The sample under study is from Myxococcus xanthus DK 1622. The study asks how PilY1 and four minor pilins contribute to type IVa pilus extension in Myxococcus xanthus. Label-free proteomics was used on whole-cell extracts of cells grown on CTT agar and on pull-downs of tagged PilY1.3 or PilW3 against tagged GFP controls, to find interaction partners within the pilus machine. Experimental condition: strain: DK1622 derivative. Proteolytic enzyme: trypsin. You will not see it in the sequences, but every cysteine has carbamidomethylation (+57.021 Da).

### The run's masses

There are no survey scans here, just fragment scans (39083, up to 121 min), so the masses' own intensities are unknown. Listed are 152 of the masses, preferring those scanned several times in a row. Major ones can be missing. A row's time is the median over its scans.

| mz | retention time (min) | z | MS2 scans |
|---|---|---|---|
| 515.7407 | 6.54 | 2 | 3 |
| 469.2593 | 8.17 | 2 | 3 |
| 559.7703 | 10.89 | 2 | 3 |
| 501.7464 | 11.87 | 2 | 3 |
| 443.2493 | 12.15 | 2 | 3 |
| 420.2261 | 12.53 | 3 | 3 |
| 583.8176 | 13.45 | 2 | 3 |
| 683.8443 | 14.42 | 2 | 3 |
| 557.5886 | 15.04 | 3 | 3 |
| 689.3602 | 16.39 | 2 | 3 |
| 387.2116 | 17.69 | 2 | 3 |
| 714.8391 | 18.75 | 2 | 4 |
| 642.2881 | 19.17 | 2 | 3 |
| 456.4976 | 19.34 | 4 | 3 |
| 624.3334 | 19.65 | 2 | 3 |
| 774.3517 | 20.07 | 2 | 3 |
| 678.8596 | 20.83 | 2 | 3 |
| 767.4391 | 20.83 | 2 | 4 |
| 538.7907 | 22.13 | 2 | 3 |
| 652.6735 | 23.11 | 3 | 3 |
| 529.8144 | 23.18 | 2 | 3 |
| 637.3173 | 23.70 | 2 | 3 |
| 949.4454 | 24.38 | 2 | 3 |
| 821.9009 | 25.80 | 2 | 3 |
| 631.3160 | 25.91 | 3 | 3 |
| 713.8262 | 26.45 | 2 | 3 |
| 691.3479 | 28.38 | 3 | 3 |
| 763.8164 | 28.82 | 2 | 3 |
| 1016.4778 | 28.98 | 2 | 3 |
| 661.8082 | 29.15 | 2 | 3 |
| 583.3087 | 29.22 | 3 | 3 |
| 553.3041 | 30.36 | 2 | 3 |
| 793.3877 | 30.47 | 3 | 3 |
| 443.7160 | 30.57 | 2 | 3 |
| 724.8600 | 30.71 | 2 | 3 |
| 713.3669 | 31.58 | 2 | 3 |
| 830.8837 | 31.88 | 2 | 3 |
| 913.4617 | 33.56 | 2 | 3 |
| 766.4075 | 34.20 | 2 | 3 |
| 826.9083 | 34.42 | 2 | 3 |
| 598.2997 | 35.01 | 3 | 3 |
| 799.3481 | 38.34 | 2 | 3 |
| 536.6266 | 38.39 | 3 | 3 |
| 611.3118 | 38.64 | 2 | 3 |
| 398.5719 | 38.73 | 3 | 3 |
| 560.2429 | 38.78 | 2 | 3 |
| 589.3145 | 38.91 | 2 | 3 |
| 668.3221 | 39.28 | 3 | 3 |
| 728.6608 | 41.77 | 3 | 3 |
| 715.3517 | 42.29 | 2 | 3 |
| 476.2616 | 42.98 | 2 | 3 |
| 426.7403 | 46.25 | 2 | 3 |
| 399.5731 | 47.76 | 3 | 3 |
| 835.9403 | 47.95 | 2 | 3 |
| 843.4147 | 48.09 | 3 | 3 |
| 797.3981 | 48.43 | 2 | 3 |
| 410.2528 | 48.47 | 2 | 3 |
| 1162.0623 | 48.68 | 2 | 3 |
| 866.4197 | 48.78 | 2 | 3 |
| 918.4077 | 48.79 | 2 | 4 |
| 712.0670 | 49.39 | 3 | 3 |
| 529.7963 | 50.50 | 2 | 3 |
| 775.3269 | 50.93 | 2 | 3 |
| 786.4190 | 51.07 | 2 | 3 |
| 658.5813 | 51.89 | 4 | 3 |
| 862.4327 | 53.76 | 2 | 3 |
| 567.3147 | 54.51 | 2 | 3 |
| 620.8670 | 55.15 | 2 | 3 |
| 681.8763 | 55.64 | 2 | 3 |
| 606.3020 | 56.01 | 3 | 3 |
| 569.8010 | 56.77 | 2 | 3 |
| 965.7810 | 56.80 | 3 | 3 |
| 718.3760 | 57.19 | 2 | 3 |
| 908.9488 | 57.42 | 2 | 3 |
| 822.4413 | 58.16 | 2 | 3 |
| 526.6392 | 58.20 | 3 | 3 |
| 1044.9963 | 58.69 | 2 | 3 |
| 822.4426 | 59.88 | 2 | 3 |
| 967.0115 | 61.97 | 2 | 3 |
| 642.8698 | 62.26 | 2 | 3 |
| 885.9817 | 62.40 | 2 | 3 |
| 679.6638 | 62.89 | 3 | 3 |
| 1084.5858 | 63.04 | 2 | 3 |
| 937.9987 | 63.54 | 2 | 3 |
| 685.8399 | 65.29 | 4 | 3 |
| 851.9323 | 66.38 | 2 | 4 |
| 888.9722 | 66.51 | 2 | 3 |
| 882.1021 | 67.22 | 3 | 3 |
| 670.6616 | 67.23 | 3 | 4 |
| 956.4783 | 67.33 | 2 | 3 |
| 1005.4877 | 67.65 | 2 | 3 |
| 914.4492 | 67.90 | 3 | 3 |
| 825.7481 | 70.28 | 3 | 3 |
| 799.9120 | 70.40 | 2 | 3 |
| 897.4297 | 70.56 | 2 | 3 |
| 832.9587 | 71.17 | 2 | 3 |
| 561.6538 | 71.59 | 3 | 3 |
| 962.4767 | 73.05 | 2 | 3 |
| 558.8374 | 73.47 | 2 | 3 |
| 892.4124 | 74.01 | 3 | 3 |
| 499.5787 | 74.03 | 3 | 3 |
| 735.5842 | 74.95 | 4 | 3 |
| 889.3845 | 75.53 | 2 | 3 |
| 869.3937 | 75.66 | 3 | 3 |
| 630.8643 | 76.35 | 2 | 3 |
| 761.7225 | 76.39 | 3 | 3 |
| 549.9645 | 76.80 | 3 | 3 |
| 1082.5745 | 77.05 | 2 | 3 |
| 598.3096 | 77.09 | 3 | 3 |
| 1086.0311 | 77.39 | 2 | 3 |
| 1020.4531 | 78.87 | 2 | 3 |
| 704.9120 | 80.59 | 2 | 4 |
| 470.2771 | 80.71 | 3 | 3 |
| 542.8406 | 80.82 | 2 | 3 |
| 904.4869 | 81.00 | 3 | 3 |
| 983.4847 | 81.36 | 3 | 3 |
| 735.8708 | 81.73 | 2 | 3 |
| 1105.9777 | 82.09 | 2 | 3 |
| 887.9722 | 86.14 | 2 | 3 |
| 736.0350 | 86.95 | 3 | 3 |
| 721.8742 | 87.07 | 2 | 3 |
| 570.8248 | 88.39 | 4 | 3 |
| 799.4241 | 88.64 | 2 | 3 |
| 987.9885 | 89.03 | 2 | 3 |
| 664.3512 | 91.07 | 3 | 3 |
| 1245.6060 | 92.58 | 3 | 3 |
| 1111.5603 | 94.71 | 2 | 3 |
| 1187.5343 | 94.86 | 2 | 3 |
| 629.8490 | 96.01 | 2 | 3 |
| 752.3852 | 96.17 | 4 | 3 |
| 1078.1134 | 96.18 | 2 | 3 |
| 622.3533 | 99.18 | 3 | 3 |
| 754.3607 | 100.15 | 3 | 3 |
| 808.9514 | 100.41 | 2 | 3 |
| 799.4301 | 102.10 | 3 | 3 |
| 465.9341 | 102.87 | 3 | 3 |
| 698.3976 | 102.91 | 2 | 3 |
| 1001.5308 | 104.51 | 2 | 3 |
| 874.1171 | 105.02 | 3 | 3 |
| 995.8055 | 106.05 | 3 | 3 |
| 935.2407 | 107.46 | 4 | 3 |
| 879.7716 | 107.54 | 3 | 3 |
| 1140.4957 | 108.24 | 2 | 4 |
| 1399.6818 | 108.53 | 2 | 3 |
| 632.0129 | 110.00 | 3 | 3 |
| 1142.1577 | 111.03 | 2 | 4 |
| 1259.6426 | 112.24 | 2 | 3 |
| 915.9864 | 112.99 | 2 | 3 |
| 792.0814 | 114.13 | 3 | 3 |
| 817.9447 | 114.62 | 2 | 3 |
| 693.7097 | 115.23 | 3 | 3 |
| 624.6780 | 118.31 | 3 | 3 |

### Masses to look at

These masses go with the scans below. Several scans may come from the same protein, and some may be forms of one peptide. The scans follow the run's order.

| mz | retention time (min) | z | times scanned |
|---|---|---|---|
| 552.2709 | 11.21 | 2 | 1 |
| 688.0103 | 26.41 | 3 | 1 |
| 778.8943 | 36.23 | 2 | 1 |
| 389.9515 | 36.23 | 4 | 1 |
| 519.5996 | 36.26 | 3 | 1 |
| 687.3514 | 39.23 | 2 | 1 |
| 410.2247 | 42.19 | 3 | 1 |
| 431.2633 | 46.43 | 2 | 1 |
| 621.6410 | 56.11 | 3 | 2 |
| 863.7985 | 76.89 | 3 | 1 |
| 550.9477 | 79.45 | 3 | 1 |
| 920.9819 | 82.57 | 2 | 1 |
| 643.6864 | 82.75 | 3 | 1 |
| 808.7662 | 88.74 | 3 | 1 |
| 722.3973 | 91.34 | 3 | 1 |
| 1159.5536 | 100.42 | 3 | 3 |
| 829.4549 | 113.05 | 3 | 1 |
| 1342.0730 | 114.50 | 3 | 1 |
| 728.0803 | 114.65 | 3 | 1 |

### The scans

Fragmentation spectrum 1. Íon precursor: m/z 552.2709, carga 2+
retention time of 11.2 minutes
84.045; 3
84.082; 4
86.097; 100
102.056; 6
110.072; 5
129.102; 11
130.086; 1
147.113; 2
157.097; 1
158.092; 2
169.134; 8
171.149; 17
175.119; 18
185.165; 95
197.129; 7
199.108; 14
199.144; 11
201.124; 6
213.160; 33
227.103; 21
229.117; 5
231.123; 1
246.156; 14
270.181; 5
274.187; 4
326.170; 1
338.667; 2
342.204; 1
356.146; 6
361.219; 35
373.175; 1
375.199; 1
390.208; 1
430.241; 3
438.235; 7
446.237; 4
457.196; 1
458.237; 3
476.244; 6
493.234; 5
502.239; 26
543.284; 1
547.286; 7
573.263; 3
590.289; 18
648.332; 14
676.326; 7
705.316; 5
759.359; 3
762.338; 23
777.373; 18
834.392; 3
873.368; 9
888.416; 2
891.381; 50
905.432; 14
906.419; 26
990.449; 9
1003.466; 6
Call: VPEETTAEAR selected as M+1
Confidence: probable, 90%
Next best: none
Fragment ions: y(1) at 175.119 | y(2) at 246.156 | y(3) at 375.199 | y(4) at 446.237 | y(5) at 547.286 | y(6) at 648.332 | y(7) at 777.373 | y(8) at 906.419 | y(9) at 1003.466 | y(9)++ at 502.239 | b(2) at 197.129 | b(3) at 326.170 | y(1)-NH3 at 158.092 | y(7)-H2O at 759.359 | y(9)-H2O++ at 493.234 | a(2) at 169.134 | internal-PEE at 356.146 | internal-TAEA at 373.175 | internal-PEET at 457.196 | Imm-E-H2O at 84.045 | Imm-E at 102.056
Another precursor seems to contribute: VVAASPTSSER/2 at m/z 552.29, with b(2) at 199.144 | b(3) at 270.181 | y(6) at 676.326 | y(8) at 834.392 | y(9) at 905.432

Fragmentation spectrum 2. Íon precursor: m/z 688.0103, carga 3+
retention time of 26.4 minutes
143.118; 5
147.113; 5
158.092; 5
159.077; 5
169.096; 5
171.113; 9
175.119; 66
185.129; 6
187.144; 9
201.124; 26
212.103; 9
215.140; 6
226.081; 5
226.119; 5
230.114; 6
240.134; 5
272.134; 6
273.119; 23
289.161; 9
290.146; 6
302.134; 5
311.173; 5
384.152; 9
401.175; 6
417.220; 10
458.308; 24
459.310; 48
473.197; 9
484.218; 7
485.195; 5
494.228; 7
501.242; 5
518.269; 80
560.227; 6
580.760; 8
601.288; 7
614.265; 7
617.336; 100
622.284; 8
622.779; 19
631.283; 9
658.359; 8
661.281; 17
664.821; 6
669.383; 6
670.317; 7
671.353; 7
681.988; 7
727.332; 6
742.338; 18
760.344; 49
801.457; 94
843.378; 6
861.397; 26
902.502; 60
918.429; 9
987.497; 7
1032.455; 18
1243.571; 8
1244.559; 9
Call: KNDDSTVTGNQTLAVTQNR
Confidence: confident, 99%
Next best: none
From: Rhs element Vgr family protein (MXAN_4800, Q1D312)
Fragment ions: y(1) at 175.119 | y(2) at 289.161 | y(3) at 417.220 | y(4) at 518.269 | y(5) at 617.336 | y(7) at 801.457 | y(8) at 902.502 | b(4) at 473.197 | b(5) at 560.227 | b(6) at 661.281 | b(7) at 760.344 | b(8) at 861.397 | b(10) at 1032.455 | b(11)++ at 580.760 | b(12)++ at 631.283 | y(1)-NH3 at 158.092 | y(2)-NH3 at 272.134 | y(4)-NH3 at 501.242 | y(6)-NH3 at 671.353 | b(2)-NH3 at 226.119 | b(7)-H2O at 742.338 | b(8)-H2O at 843.378 | b(12)-H2O at 1243.571 | b(12)-H2O++ at 622.284 | b(12)-NH3++ at 622.779 | internal-AV-CO at 143.118 | internal-TG at 159.077 | internal-AV at 171.113 | internal-LA at 185.129 | internal-TL-CO at 187.144 | internal-TV at 201.124 | internal-QT-H2O at 212.103 | internal-TL at 215.140 | internal-QT at 230.114 | internal-TGN at 273.119 | internal-TGNQ at 401.175

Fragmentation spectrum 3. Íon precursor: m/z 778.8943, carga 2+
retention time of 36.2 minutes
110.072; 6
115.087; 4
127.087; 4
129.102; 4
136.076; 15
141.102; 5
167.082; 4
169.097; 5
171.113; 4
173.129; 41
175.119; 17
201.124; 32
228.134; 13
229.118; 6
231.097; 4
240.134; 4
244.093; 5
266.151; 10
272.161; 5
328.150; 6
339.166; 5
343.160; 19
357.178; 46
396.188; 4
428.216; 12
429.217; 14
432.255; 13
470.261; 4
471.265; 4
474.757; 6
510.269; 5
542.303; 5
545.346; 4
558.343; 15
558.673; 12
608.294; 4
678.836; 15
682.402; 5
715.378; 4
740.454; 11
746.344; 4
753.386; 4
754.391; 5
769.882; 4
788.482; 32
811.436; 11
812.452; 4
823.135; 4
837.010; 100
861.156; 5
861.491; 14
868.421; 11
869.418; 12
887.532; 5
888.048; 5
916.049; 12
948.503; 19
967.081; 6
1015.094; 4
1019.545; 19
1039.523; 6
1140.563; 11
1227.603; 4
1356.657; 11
Call: SISSYAHEHLGLSR
Confidence: confident, 99%
Next best: none
From: Polyketide TA biosynthesis protein TaF (taF, Q1D5E8)
Fragment ions: y(1) at 175.119 | y(4) at 432.255 | y(5) at 545.346 | y(6) at 682.402 | y(7) at 811.436 | y(8) at 948.503 | y(8)++ at 474.757 | y(9) at 1019.545 | y(9)++ at 510.269 | y(12) at 1356.657 | y(12)++ at 678.836 | b(2) at 201.124 | b(7) at 746.344 | b(4)-H2O at 357.178 | a(2) at 173.129 | prec-H2O++ at 769.882 | Imm-H at 110.072 | Imm-Y at 136.076

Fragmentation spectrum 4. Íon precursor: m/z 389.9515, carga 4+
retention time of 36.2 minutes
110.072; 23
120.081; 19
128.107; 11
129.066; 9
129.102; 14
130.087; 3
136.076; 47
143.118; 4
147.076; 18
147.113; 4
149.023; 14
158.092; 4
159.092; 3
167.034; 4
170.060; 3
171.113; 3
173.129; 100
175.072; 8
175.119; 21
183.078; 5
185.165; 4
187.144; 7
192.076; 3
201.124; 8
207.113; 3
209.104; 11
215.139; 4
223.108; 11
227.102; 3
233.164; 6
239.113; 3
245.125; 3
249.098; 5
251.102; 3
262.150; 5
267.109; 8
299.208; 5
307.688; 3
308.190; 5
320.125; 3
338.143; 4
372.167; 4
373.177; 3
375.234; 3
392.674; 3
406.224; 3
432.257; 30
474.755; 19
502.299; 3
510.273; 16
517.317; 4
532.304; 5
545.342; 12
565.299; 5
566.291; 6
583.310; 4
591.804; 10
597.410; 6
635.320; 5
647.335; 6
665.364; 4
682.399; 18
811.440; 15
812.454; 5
The same neutral mass as scan 3, at another charge and at about the same time. Shared peaks include scan 3's b(2), y(1), y(4), y(5), y(6), y(7), y(8)++ and y(9)++.
Call: SISSYAHEHLGLSR
Confidence: confident, 99%
Next best: none
From: Polyketide TA biosynthesis protein TaF (taF, Q1D5E8)
Fragment ions: y(1) at 175.119 | y(2) at 262.150 | y(3) at 375.234 | y(4) at 432.257 | y(5) at 545.342 | y(6) at 682.399 | y(7) at 811.440 | y(7)++ at 406.224 | y(8)++ at 474.755 | y(9)++ at 510.273 | y(10)++ at 591.804 | y(11)++ at 635.320 | b(2) at 201.124 | y(1)-NH3 at 158.092 | y(2)-NH3 at 245.125 | a(2) at 173.129 | internal-LG-CO at 143.118 | internal-SS-CO at 147.076 | internal-LG at 171.113 | internal-SS at 175.072 | internal-AH at 209.104 | internal-SY-CO at 223.108 | internal-HE-CO at 239.113 | internal-HE-H2O at 249.098 | internal-SY at 251.102 | internal-HE at 267.109 | internal-AHE at 338.143 | internal-YAH at 372.167 | Imm-H at 110.072 | Imm-Y at 136.076

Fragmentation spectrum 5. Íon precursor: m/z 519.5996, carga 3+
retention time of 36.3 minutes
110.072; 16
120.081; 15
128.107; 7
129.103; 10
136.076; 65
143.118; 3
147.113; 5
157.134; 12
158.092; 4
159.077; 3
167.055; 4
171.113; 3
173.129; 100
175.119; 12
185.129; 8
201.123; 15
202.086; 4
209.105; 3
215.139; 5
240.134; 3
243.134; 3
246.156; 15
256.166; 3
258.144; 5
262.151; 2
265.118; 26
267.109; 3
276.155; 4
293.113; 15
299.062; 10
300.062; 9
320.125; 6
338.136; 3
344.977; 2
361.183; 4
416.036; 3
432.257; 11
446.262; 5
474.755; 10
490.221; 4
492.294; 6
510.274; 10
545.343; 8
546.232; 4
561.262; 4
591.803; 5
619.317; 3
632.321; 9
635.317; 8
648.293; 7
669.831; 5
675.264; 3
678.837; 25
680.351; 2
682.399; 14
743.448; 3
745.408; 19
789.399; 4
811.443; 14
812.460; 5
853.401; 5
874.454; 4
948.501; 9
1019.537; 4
Same neutral mass as scan 4, at another charge and at about the same time. Recurring here: that scan's y(4), y(5), y(6), y(7), y(8)++, y(9)++, y(10)++ and y(11)++.
Call: SISSYAHEHLGLSR
Confidence: confident, 99%
Next best: none
From: Polyketide TA biosynthesis protein TaF (taF, Q1D5E8)
Fragment ions: y(1) at 175.119 | y(2) at 262.151 | y(4) at 432.257 | y(5) at 545.343 | y(6) at 682.399 | y(7) at 811.443 | y(8) at 948.501 | y(8)++ at 474.755 | y(9) at 1019.537 | y(9)++ at 510.274 | y(10)++ at 591.803 | y(11)++ at 635.317 | y(12)++ at 678.837 | b(2) at 201.123 | y(1)-NH3 at 158.092 | y(12)-H2O++ at 669.831 | a(2) at 173.129 | internal-LG-CO at 143.118 | internal-LG at 171.113 | internal-AH at 209.105 | internal-GLS-H2O at 240.134 | internal-GLS at 258.144 | internal-HE at 267.109 | internal-SSY-H2O at 320.125 | internal-SSY at 338.136 | Imm-H at 110.072 | Imm-Y at 136.076

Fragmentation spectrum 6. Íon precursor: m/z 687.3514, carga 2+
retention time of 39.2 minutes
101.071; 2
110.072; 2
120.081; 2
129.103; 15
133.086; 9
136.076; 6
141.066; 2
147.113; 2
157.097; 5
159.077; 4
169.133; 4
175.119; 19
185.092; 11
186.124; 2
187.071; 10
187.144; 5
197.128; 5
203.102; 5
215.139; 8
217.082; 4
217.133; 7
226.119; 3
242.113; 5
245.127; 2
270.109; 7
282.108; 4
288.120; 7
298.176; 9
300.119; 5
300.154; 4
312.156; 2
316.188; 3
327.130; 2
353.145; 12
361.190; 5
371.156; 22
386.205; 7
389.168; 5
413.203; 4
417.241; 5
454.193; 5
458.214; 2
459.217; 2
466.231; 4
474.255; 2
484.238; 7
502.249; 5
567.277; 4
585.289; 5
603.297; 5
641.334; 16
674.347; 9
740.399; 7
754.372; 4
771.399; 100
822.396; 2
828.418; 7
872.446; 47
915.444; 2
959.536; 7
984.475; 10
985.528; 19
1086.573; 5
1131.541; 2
Call: ADTTLTPGAELER
Confidence: confident, 99%
Next best: none
From: Nucleoside triphosphate pyrophosphohydrolase (MXAN_4741, Q1D370)
Fragment ions: y(1) at 175.119 | y(3) at 417.241 | y(6) at 674.347 | y(7) at 771.399 | y(7)++ at 386.205 | y(8) at 872.446 | y(9) at 985.528 | y(10) at 1086.573 | b(2) at 187.071 | b(3) at 288.120 | b(4) at 389.168 | b(5) at 502.249 | b(6) at 603.297 | b(9) at 828.418 | y(7)-NH3 at 754.372 | b(3)-H2O at 270.109 | b(4)-H2O at 371.156 | b(5)-H2O at 484.238 | b(6)-H2O at 585.289 | a(2) at 159.077 | a(5) at 474.255 | internal-TT-H2O at 185.092 | internal-TL-CO at 187.144 | internal-TL-H2O at 197.128 | internal-TT at 203.102 | internal-TL at 215.139 | internal-DT at 217.082 | internal-PGA at 226.119 | internal-TTL-H2O at 298.176 | internal-TTL at 316.188

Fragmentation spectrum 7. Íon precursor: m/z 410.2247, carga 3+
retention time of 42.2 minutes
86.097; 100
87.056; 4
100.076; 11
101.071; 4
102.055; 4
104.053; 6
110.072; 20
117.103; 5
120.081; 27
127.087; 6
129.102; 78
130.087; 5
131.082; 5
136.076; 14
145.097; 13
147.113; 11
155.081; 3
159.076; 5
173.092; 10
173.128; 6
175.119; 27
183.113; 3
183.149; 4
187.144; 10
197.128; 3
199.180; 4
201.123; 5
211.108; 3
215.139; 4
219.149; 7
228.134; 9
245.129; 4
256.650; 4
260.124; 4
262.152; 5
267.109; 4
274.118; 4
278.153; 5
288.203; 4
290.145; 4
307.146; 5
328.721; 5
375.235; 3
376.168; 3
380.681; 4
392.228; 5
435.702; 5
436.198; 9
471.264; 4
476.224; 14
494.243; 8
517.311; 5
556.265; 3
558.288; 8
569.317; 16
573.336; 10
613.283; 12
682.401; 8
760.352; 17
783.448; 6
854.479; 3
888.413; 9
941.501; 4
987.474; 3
Call: IKVQFHWDR
Confidence: confident, 99%
Next best: none
From: Rhs element Vgr family protein (MXAN_4800, Q1D312)
Fragment ions: y(1) at 175.119 | y(2) at 290.145 | y(3) at 476.224 | y(4) at 613.283 | y(4)++ at 307.146 | y(5) at 760.352 | y(5)++ at 380.681 | y(6) at 888.413 | y(7) at 987.474 | y(7)++ at 494.243 | y(8)++ at 558.288 | y(6)-H2O++ at 435.702 | y(6)-NH3++ at 436.198 | internal-VQ at 228.134 | Imm-L/I at 86.097 | Imm-Q at 101.071 | Imm-H at 110.072 | Imm-F at 120.081

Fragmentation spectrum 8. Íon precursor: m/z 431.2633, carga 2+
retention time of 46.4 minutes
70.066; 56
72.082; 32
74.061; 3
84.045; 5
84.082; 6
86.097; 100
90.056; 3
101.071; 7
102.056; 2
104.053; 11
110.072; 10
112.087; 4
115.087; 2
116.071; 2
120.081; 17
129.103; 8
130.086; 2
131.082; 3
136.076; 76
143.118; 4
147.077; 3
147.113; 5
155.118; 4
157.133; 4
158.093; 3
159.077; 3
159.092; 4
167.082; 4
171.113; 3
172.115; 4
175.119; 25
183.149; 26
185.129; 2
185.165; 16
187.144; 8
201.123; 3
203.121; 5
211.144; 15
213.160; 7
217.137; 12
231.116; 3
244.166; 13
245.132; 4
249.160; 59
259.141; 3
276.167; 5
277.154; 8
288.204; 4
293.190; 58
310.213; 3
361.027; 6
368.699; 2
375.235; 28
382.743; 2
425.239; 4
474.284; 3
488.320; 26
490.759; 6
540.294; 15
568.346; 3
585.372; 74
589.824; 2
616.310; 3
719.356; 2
Call: YLPLVTR
Confidence: confident, 98%
Next best: none
From: Polyketide TA biosynthesis protein TaF (taF, Q1D5E8)
Fragment ions: y(1) at 175.119 | y(2) at 276.167 | y(3) at 375.235 | y(4) at 488.320 | y(5) at 585.372 | y(5)++ at 293.190 | b(2) at 277.154 | y(1)-NH3 at 158.093 | b(2)-H2O at 259.141 | b(5)-H2O at 568.346 | a(2) at 249.160 | internal-LP-CO at 183.149 | internal-LV-CO at 185.165 | internal-VT at 201.123 | internal-LP at 211.144 | internal-LV at 213.160 | internal-PLV at 310.213 | Imm-P at 70.066 | Imm-V at 72.082 | Imm-T at 74.061 | Imm-L/I at 86.097 | Imm-R-NH3 at 112.087 | Imm-Y at 136.076

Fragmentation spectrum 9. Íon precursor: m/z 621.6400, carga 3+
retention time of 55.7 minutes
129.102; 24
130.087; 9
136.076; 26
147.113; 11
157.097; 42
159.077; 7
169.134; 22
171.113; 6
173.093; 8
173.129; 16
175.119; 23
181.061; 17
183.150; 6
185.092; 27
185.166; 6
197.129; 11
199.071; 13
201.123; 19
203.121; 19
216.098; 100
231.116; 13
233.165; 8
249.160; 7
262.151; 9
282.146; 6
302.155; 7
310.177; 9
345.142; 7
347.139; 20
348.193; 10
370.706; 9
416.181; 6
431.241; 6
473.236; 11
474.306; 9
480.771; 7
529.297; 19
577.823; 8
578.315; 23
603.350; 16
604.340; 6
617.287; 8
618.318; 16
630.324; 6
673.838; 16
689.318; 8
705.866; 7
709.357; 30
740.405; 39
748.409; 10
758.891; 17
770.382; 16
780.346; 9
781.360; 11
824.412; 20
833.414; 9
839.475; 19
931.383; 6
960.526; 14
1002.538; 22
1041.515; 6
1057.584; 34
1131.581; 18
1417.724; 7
Call: SQMVASQEYVHELVSR
Confidence: confident, 99%
Next best: none
From: Rhs element Vgr family protein (MXAN_4800, Q1D312)
Fragment ions: y(1) at 175.119 | y(2) at 262.151 | y(4) at 474.306 | y(5) at 603.350 | y(6) at 740.405 | y(6)++ at 370.706 | y(7) at 839.475 | y(8) at 1002.538 | y(9) at 1131.581 | y(10)++ at 630.324 | y(11)++ at 673.838 | y(12)++ at 709.357 | y(13)++ at 758.891 | y(14)++ at 824.412 | b(2) at 216.098 | b(3) at 347.139 | b(2)-NH3 at 199.071 | internal-AS at 159.077 | internal-VA at 171.113 | internal-MV-CO at 203.121 | internal-MV at 231.116 | internal-MVA at 302.155 | internal-SQE at 345.142 | internal-ASQE at 416.181 | Imm-Y at 136.076

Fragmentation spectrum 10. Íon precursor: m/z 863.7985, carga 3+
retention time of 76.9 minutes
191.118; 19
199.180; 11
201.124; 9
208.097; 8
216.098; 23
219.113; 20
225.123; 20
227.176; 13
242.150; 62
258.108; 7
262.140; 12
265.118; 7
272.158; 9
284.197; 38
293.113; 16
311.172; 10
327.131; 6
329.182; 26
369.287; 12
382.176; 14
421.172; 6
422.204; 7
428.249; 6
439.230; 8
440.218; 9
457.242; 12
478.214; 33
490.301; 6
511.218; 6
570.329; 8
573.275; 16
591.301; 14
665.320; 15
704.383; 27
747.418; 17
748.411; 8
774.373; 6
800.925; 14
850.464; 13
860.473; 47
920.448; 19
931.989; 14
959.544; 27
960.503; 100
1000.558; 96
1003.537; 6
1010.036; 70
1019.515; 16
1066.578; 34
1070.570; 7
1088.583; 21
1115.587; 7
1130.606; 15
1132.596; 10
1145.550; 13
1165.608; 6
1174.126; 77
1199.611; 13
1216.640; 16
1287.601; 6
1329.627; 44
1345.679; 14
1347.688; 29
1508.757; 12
Call: unassigned
Some peaks fit a peptide that may have been co-isolated: AFYEQEVGVLISEDK/2 at m/z 863.93, with b(2) at 219.113 | y(2) at 262.140 | b(3) at 382.176 | y(4) at 478.214 | b(4) at 511.218 | y(5) at 591.301 | y(6) at 704.383 | y(8) at 860.473 | y(9) at 959.544 | y(10) at 1088.583 | y(11) at 1216.640 | y(12) at 1345.679 | y(13) at 1508.757

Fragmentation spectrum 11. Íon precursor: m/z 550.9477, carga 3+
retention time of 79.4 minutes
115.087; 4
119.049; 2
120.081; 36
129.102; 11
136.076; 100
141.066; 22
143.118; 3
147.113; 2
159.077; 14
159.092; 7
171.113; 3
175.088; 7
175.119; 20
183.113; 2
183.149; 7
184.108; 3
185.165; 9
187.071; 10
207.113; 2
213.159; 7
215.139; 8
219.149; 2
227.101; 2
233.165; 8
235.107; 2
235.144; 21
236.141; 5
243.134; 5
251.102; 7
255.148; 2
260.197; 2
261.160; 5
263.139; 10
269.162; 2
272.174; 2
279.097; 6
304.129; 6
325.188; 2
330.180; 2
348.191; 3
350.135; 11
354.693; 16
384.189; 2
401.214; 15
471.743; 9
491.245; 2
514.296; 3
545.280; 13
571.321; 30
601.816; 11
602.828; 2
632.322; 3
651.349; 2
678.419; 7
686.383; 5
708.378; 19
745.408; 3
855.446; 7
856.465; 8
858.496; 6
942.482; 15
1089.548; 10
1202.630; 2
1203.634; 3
Call: ADYVLFSFHGLPER
Confidence: confident, 99%
Next best: none
From: Ferrochelatase (hemH, Q1DC34)
Fragment ions: y(1) at 175.119 | y(3) at 401.214 | y(4) at 514.296 | y(5) at 571.321 | y(6) at 708.378 | y(6)++ at 354.693 | y(7) at 855.446 | y(8) at 942.482 | y(8)++ at 471.743 | y(9) at 1089.548 | y(9)++ at 545.280 | y(10) at 1202.630 | y(10)++ at 601.816 | y(11)++ at 651.349 | b(2) at 187.071 | b(3) at 350.135 | y(3)-NH3 at 384.189 | a(2) at 159.077 | internal-GL-CO at 143.118 | internal-GL at 171.113 | internal-VL-CO at 185.165 | internal-FS-CO at 207.113 | internal-VL at 213.159 | internal-PE at 227.101 | internal-LF-CO at 233.165 | internal-FS at 235.107 | internal-YV-CO at 235.144 | internal-DY-CO at 251.102 | internal-LF at 261.160 | internal-YV at 263.139 | internal-DY at 279.097 | internal-LFS-H2O at 330.180 | internal-LFS at 348.191 | Imm-F at 120.081 | Imm-Y at 136.076 | y(10) 13C at 1203.634

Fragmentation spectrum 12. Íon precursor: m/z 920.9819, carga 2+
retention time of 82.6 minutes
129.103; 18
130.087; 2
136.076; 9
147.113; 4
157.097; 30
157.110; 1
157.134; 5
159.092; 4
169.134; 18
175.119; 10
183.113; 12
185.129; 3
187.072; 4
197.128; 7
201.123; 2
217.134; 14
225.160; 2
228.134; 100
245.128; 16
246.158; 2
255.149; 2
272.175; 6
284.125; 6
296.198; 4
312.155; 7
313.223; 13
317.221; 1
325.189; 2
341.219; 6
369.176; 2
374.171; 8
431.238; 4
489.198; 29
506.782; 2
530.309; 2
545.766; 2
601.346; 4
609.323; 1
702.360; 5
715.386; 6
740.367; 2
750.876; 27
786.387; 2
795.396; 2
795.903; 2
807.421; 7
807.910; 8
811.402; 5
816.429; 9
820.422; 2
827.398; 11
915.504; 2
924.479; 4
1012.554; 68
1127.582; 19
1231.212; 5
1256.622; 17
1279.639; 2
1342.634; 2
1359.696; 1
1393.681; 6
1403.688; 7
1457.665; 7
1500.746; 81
Call: GVALPFEDPVTNAVNAAR
Confidence: confident, 99%
Next best: none
From: Polyketide TA biosynthesis protein TaF (taF, Q1D5E8)
Fragment ions: y(1) at 175.119 | y(2) at 246.158 | y(4) at 431.238 | y(5) at 530.309 | y(6) at 601.346 | y(7) at 715.386 | y(8) at 816.429 | y(9) at 915.504 | y(10) at 1012.554 | y(10)++ at 506.782 | y(11) at 1127.582 | y(12) at 1256.622 | y(13) at 1403.688 | y(14) at 1500.746 | y(14)++ at 750.876 | y(15)++ at 807.421 | b(2) at 157.097 | b(3) at 228.134 | b(4) at 341.219 | y(1)-H2O at 157.110 | b(8)-H2O at 811.402 | a(2) at 129.103 | a(4) at 313.223 | internal-AL-CO at 157.134 | internal-PV-CO at 169.134 | internal-VT-H2O at 183.113 | internal-AL at 185.129 | internal-PV at 197.128 | internal-VT at 201.123 | internal-PF-CO at 217.134 | internal-PF at 245.128 | internal-DPV at 312.155 | internal-PFE at 374.171 | internal-PFED at 489.198

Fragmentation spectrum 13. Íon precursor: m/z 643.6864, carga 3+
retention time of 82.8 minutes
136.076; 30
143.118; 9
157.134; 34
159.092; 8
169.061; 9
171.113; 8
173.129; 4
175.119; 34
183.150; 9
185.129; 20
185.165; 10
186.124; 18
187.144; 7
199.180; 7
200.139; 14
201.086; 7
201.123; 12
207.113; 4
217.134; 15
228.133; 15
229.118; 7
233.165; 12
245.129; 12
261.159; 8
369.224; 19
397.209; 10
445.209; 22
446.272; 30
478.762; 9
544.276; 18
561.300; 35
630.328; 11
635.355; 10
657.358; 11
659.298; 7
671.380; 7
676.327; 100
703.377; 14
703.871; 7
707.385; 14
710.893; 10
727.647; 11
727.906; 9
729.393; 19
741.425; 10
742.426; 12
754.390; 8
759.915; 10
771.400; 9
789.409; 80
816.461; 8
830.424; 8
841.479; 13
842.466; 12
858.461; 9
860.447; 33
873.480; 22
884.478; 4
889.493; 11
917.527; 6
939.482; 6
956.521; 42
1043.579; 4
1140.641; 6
Call: no confident match

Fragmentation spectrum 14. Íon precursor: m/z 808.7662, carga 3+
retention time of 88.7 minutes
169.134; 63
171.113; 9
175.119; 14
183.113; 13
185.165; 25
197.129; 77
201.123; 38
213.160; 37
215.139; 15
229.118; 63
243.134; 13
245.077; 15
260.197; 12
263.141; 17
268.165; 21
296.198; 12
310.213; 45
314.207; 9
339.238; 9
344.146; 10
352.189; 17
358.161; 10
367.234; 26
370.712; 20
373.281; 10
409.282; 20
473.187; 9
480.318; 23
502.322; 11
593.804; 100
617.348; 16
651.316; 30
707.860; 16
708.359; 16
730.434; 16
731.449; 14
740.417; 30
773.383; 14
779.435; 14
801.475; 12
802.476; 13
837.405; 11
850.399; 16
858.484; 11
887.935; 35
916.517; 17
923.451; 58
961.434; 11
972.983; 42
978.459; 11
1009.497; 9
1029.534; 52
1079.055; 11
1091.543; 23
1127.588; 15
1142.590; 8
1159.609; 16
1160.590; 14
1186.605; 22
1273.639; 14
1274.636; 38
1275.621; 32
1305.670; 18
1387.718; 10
Call: none found
Some peaks fit a peptide that may have been co-isolated: LDIDENNALDELLK/2 at m/z 807.92, with b(2) at 229.118 | y(2) at 260.197 | y(3) at 373.281 | y(4) at 502.322 | y(5) at 617.348 | y(6) at 730.434 | y(7) at 801.475

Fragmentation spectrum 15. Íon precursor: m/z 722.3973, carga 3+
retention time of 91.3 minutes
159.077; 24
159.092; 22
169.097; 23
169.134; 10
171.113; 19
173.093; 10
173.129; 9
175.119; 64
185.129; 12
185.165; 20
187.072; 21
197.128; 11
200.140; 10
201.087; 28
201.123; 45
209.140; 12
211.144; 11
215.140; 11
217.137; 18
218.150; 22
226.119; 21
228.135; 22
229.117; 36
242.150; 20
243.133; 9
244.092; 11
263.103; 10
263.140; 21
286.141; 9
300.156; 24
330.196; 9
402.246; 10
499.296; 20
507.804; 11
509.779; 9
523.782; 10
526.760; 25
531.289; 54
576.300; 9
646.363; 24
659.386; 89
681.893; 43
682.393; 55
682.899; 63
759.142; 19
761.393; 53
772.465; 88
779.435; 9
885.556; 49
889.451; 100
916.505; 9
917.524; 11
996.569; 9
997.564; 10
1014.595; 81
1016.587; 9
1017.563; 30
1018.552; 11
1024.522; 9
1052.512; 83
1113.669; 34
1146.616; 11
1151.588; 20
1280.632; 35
Call: RQLTFDQYVELLKENLR
Confidence: confident, 99%
Next best: none
From: Polyketide TA biosynthesis protein TaF (taF, Q1D5E8)
Fragment ions: y(1) at 175.119 | y(3) at 402.246 | y(4) at 531.289 | y(5) at 659.386 | y(5)++ at 330.196 | y(6) at 772.465 | y(7) at 885.556 | y(8) at 1014.595 | y(8)++ at 507.804 | y(9) at 1113.669 | b(4) at 499.296 | b(5) at 646.363 | b(6) at 761.393 | b(7) at 889.451 | b(8) at 1052.512 | b(8)++ at 526.760 | b(9) at 1151.588 | b(9)++ at 576.300 | b(10) at 1280.632 | y(8)-H2O at 996.569 | y(8)-NH3 at 997.564 | a(8) at 1024.522 | internal-LT-H2O at 197.128 | internal-NL-CO at 200.140 | internal-VE-CO at 201.123 | internal-LT at 215.140 | internal-NL at 228.135 | internal-VE at 229.117 | internal-QL at 242.150 | internal-EL at 243.133 | internal-DQ at 244.092 | internal-FD at 263.103 | internal-YV at 263.140

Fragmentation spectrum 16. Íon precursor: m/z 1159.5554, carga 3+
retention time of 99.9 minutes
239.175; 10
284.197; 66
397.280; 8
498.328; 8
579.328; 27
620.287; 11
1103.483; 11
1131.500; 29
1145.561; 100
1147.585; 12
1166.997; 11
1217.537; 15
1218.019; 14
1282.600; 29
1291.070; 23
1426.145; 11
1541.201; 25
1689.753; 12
Call: none found

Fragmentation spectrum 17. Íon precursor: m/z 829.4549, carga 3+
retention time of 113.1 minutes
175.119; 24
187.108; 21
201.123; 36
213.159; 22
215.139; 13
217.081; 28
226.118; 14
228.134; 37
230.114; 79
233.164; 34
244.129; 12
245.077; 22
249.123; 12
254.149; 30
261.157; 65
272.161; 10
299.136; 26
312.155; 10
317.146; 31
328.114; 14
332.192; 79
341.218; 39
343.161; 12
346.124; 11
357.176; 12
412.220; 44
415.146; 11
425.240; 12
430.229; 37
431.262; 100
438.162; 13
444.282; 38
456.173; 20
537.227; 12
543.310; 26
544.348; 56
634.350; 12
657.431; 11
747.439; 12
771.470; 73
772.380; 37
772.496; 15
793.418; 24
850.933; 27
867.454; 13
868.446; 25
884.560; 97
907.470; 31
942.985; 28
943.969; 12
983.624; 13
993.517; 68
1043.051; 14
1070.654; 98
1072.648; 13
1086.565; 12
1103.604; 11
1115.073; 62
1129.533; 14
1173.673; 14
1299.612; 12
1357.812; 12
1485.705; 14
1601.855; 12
Call: no confident match

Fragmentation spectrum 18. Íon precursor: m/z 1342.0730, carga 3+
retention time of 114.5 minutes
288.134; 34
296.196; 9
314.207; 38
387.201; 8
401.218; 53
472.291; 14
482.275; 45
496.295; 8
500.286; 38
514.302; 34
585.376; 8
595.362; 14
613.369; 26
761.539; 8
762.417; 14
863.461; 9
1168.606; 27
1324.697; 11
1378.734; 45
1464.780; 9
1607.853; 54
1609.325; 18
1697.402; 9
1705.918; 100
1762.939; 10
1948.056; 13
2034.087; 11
Call: LVTWLPVPATVQAGSIQVESPGLTSLPLPAHTPVYVER selected as M+1
Confidence: possible, 60%
Next best: none
From: DUF4350 domain-containing protein (MXAN_6476, Q1CYC5), if the peptide is right
Fragment ions: y(6) at 762.417 | y(7) at 863.461 | y(10) at 1168.606 | y(12) at 1378.734 | y(19) at 2034.087 | y(31)++ at 1607.853 | y(33)++ at 1705.918 | b(3) at 314.207 | b(4) at 500.286 | b(5) at 613.369 | y(28)-NH3++ at 1464.780 | y(33)-NH3++ at 1697.402 | b(3)-H2O at 296.196 | b(4)-H2O at 482.275 | b(5)-H2O at 595.362 | a(4) at 472.291 | a(5) at 585.376 | internal-TW at 288.134 | internal-VTW at 387.201 | internal-TWL at 401.218

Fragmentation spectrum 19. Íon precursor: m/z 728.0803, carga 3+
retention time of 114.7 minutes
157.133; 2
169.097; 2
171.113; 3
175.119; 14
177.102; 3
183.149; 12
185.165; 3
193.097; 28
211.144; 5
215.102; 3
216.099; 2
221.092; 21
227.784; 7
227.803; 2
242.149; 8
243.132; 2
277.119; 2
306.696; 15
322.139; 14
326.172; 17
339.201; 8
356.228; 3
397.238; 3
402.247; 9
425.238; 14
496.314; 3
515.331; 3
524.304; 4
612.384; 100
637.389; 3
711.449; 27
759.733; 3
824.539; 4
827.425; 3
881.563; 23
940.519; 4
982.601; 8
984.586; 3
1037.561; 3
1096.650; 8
Call: GYTPIDVVLQNTGLVPLQVR
Confidence: confident, 99%
Next best: none
From: DUF4350 domain-containing protein (MXAN_6476, Q1CYC5)
Fragment ions: y(1) at 175.119 | y(3) at 402.247 | y(4) at 515.331 | y(5) at 612.384 | y(5)++ at 306.696 | y(6) at 711.449 | y(6)++ at 356.228 | y(7) at 824.539 | y(8) at 881.563 | y(9) at 982.601 | y(10) at 1096.650 | b(2) at 221.092 | b(3) at 322.139 | b(8)-H2O at 827.425 | b(9)-H2O at 940.519 | a(2) at 193.097 | internal-GL at 171.113 | internal-PI-CO at 183.149 | internal-PI at 211.144 | internal-DV at 215.102 | internal-NT at 216.099 | internal-LQ at 242.149 | internal-PID at 326.172 | internal-PLQ at 339.201 | internal-PIDV at 425.238 | internal-PIDVVL at 637.389

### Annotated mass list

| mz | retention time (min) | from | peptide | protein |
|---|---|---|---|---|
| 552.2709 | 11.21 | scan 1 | VPEETTAEAR selected as M+1 | - |
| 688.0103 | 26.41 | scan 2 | KNDDSTVTGNQTLAVTQNR | Rhs element Vgr family protein (Q1D312) |
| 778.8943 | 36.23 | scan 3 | SISSYAHEHLGLSR | taF |
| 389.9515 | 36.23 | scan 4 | SISSYAHEHLGLSR | taF |
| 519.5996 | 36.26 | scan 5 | SISSYAHEHLGLSR | taF |
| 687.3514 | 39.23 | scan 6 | ADTTLTPGAELER | Nucleoside triphosphate pyrophosphohydrolase (Q1D370) |
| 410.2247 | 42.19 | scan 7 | IKVQFHWDR | Rhs element Vgr family protein (Q1D312) |
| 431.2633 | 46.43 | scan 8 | YLPLVTR | taF |
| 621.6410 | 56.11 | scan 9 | SQMVASQEYVHELVSR | Rhs element Vgr family protein (Q1D312) |
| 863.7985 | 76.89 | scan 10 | unknown | - |
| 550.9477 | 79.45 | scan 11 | ADYVLFSFHGLPER | hemH |
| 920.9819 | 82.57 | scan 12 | GVALPFEDPVTNAVNAAR | taF |
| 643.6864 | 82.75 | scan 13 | unknown | - |
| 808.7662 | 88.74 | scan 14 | unknown | - |
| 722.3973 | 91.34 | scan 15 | RQLTFDQYVELLKENLR | taF |
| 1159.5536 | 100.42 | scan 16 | unknown | - |
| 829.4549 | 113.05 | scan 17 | unknown | - |
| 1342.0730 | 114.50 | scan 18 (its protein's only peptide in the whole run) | LVTWLPVPATVQAGSIQVESPGLTSLPLPAHTPVYVER selected as M+1 (uncertain) | DUF4350 domain-containing protein (Q1CYC5), if the peptide is right (rests on one peptide) |
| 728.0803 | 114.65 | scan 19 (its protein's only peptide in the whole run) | GYTPIDVVLQNTGLVPLQVR | DUF4350 domain-containing protein (Q1CYC5) (rests on one peptide) |

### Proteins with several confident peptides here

- Scans 2, 7 and 9: 3 peptides of Rhs element Vgr family protein (MXAN_4800, Q1D312). These scans cover residues 211-226, 399-407 and 551-569 of its 754 residues.
- Scans 3, 4, 5, 8, 12 and 15: 4 peptides of Polyketide TA biosynthesis protein TaF (taF, Q1D5E8). These scans cover residues 48-65, 95-108, 356-372 and 387-393 of its 416 residues.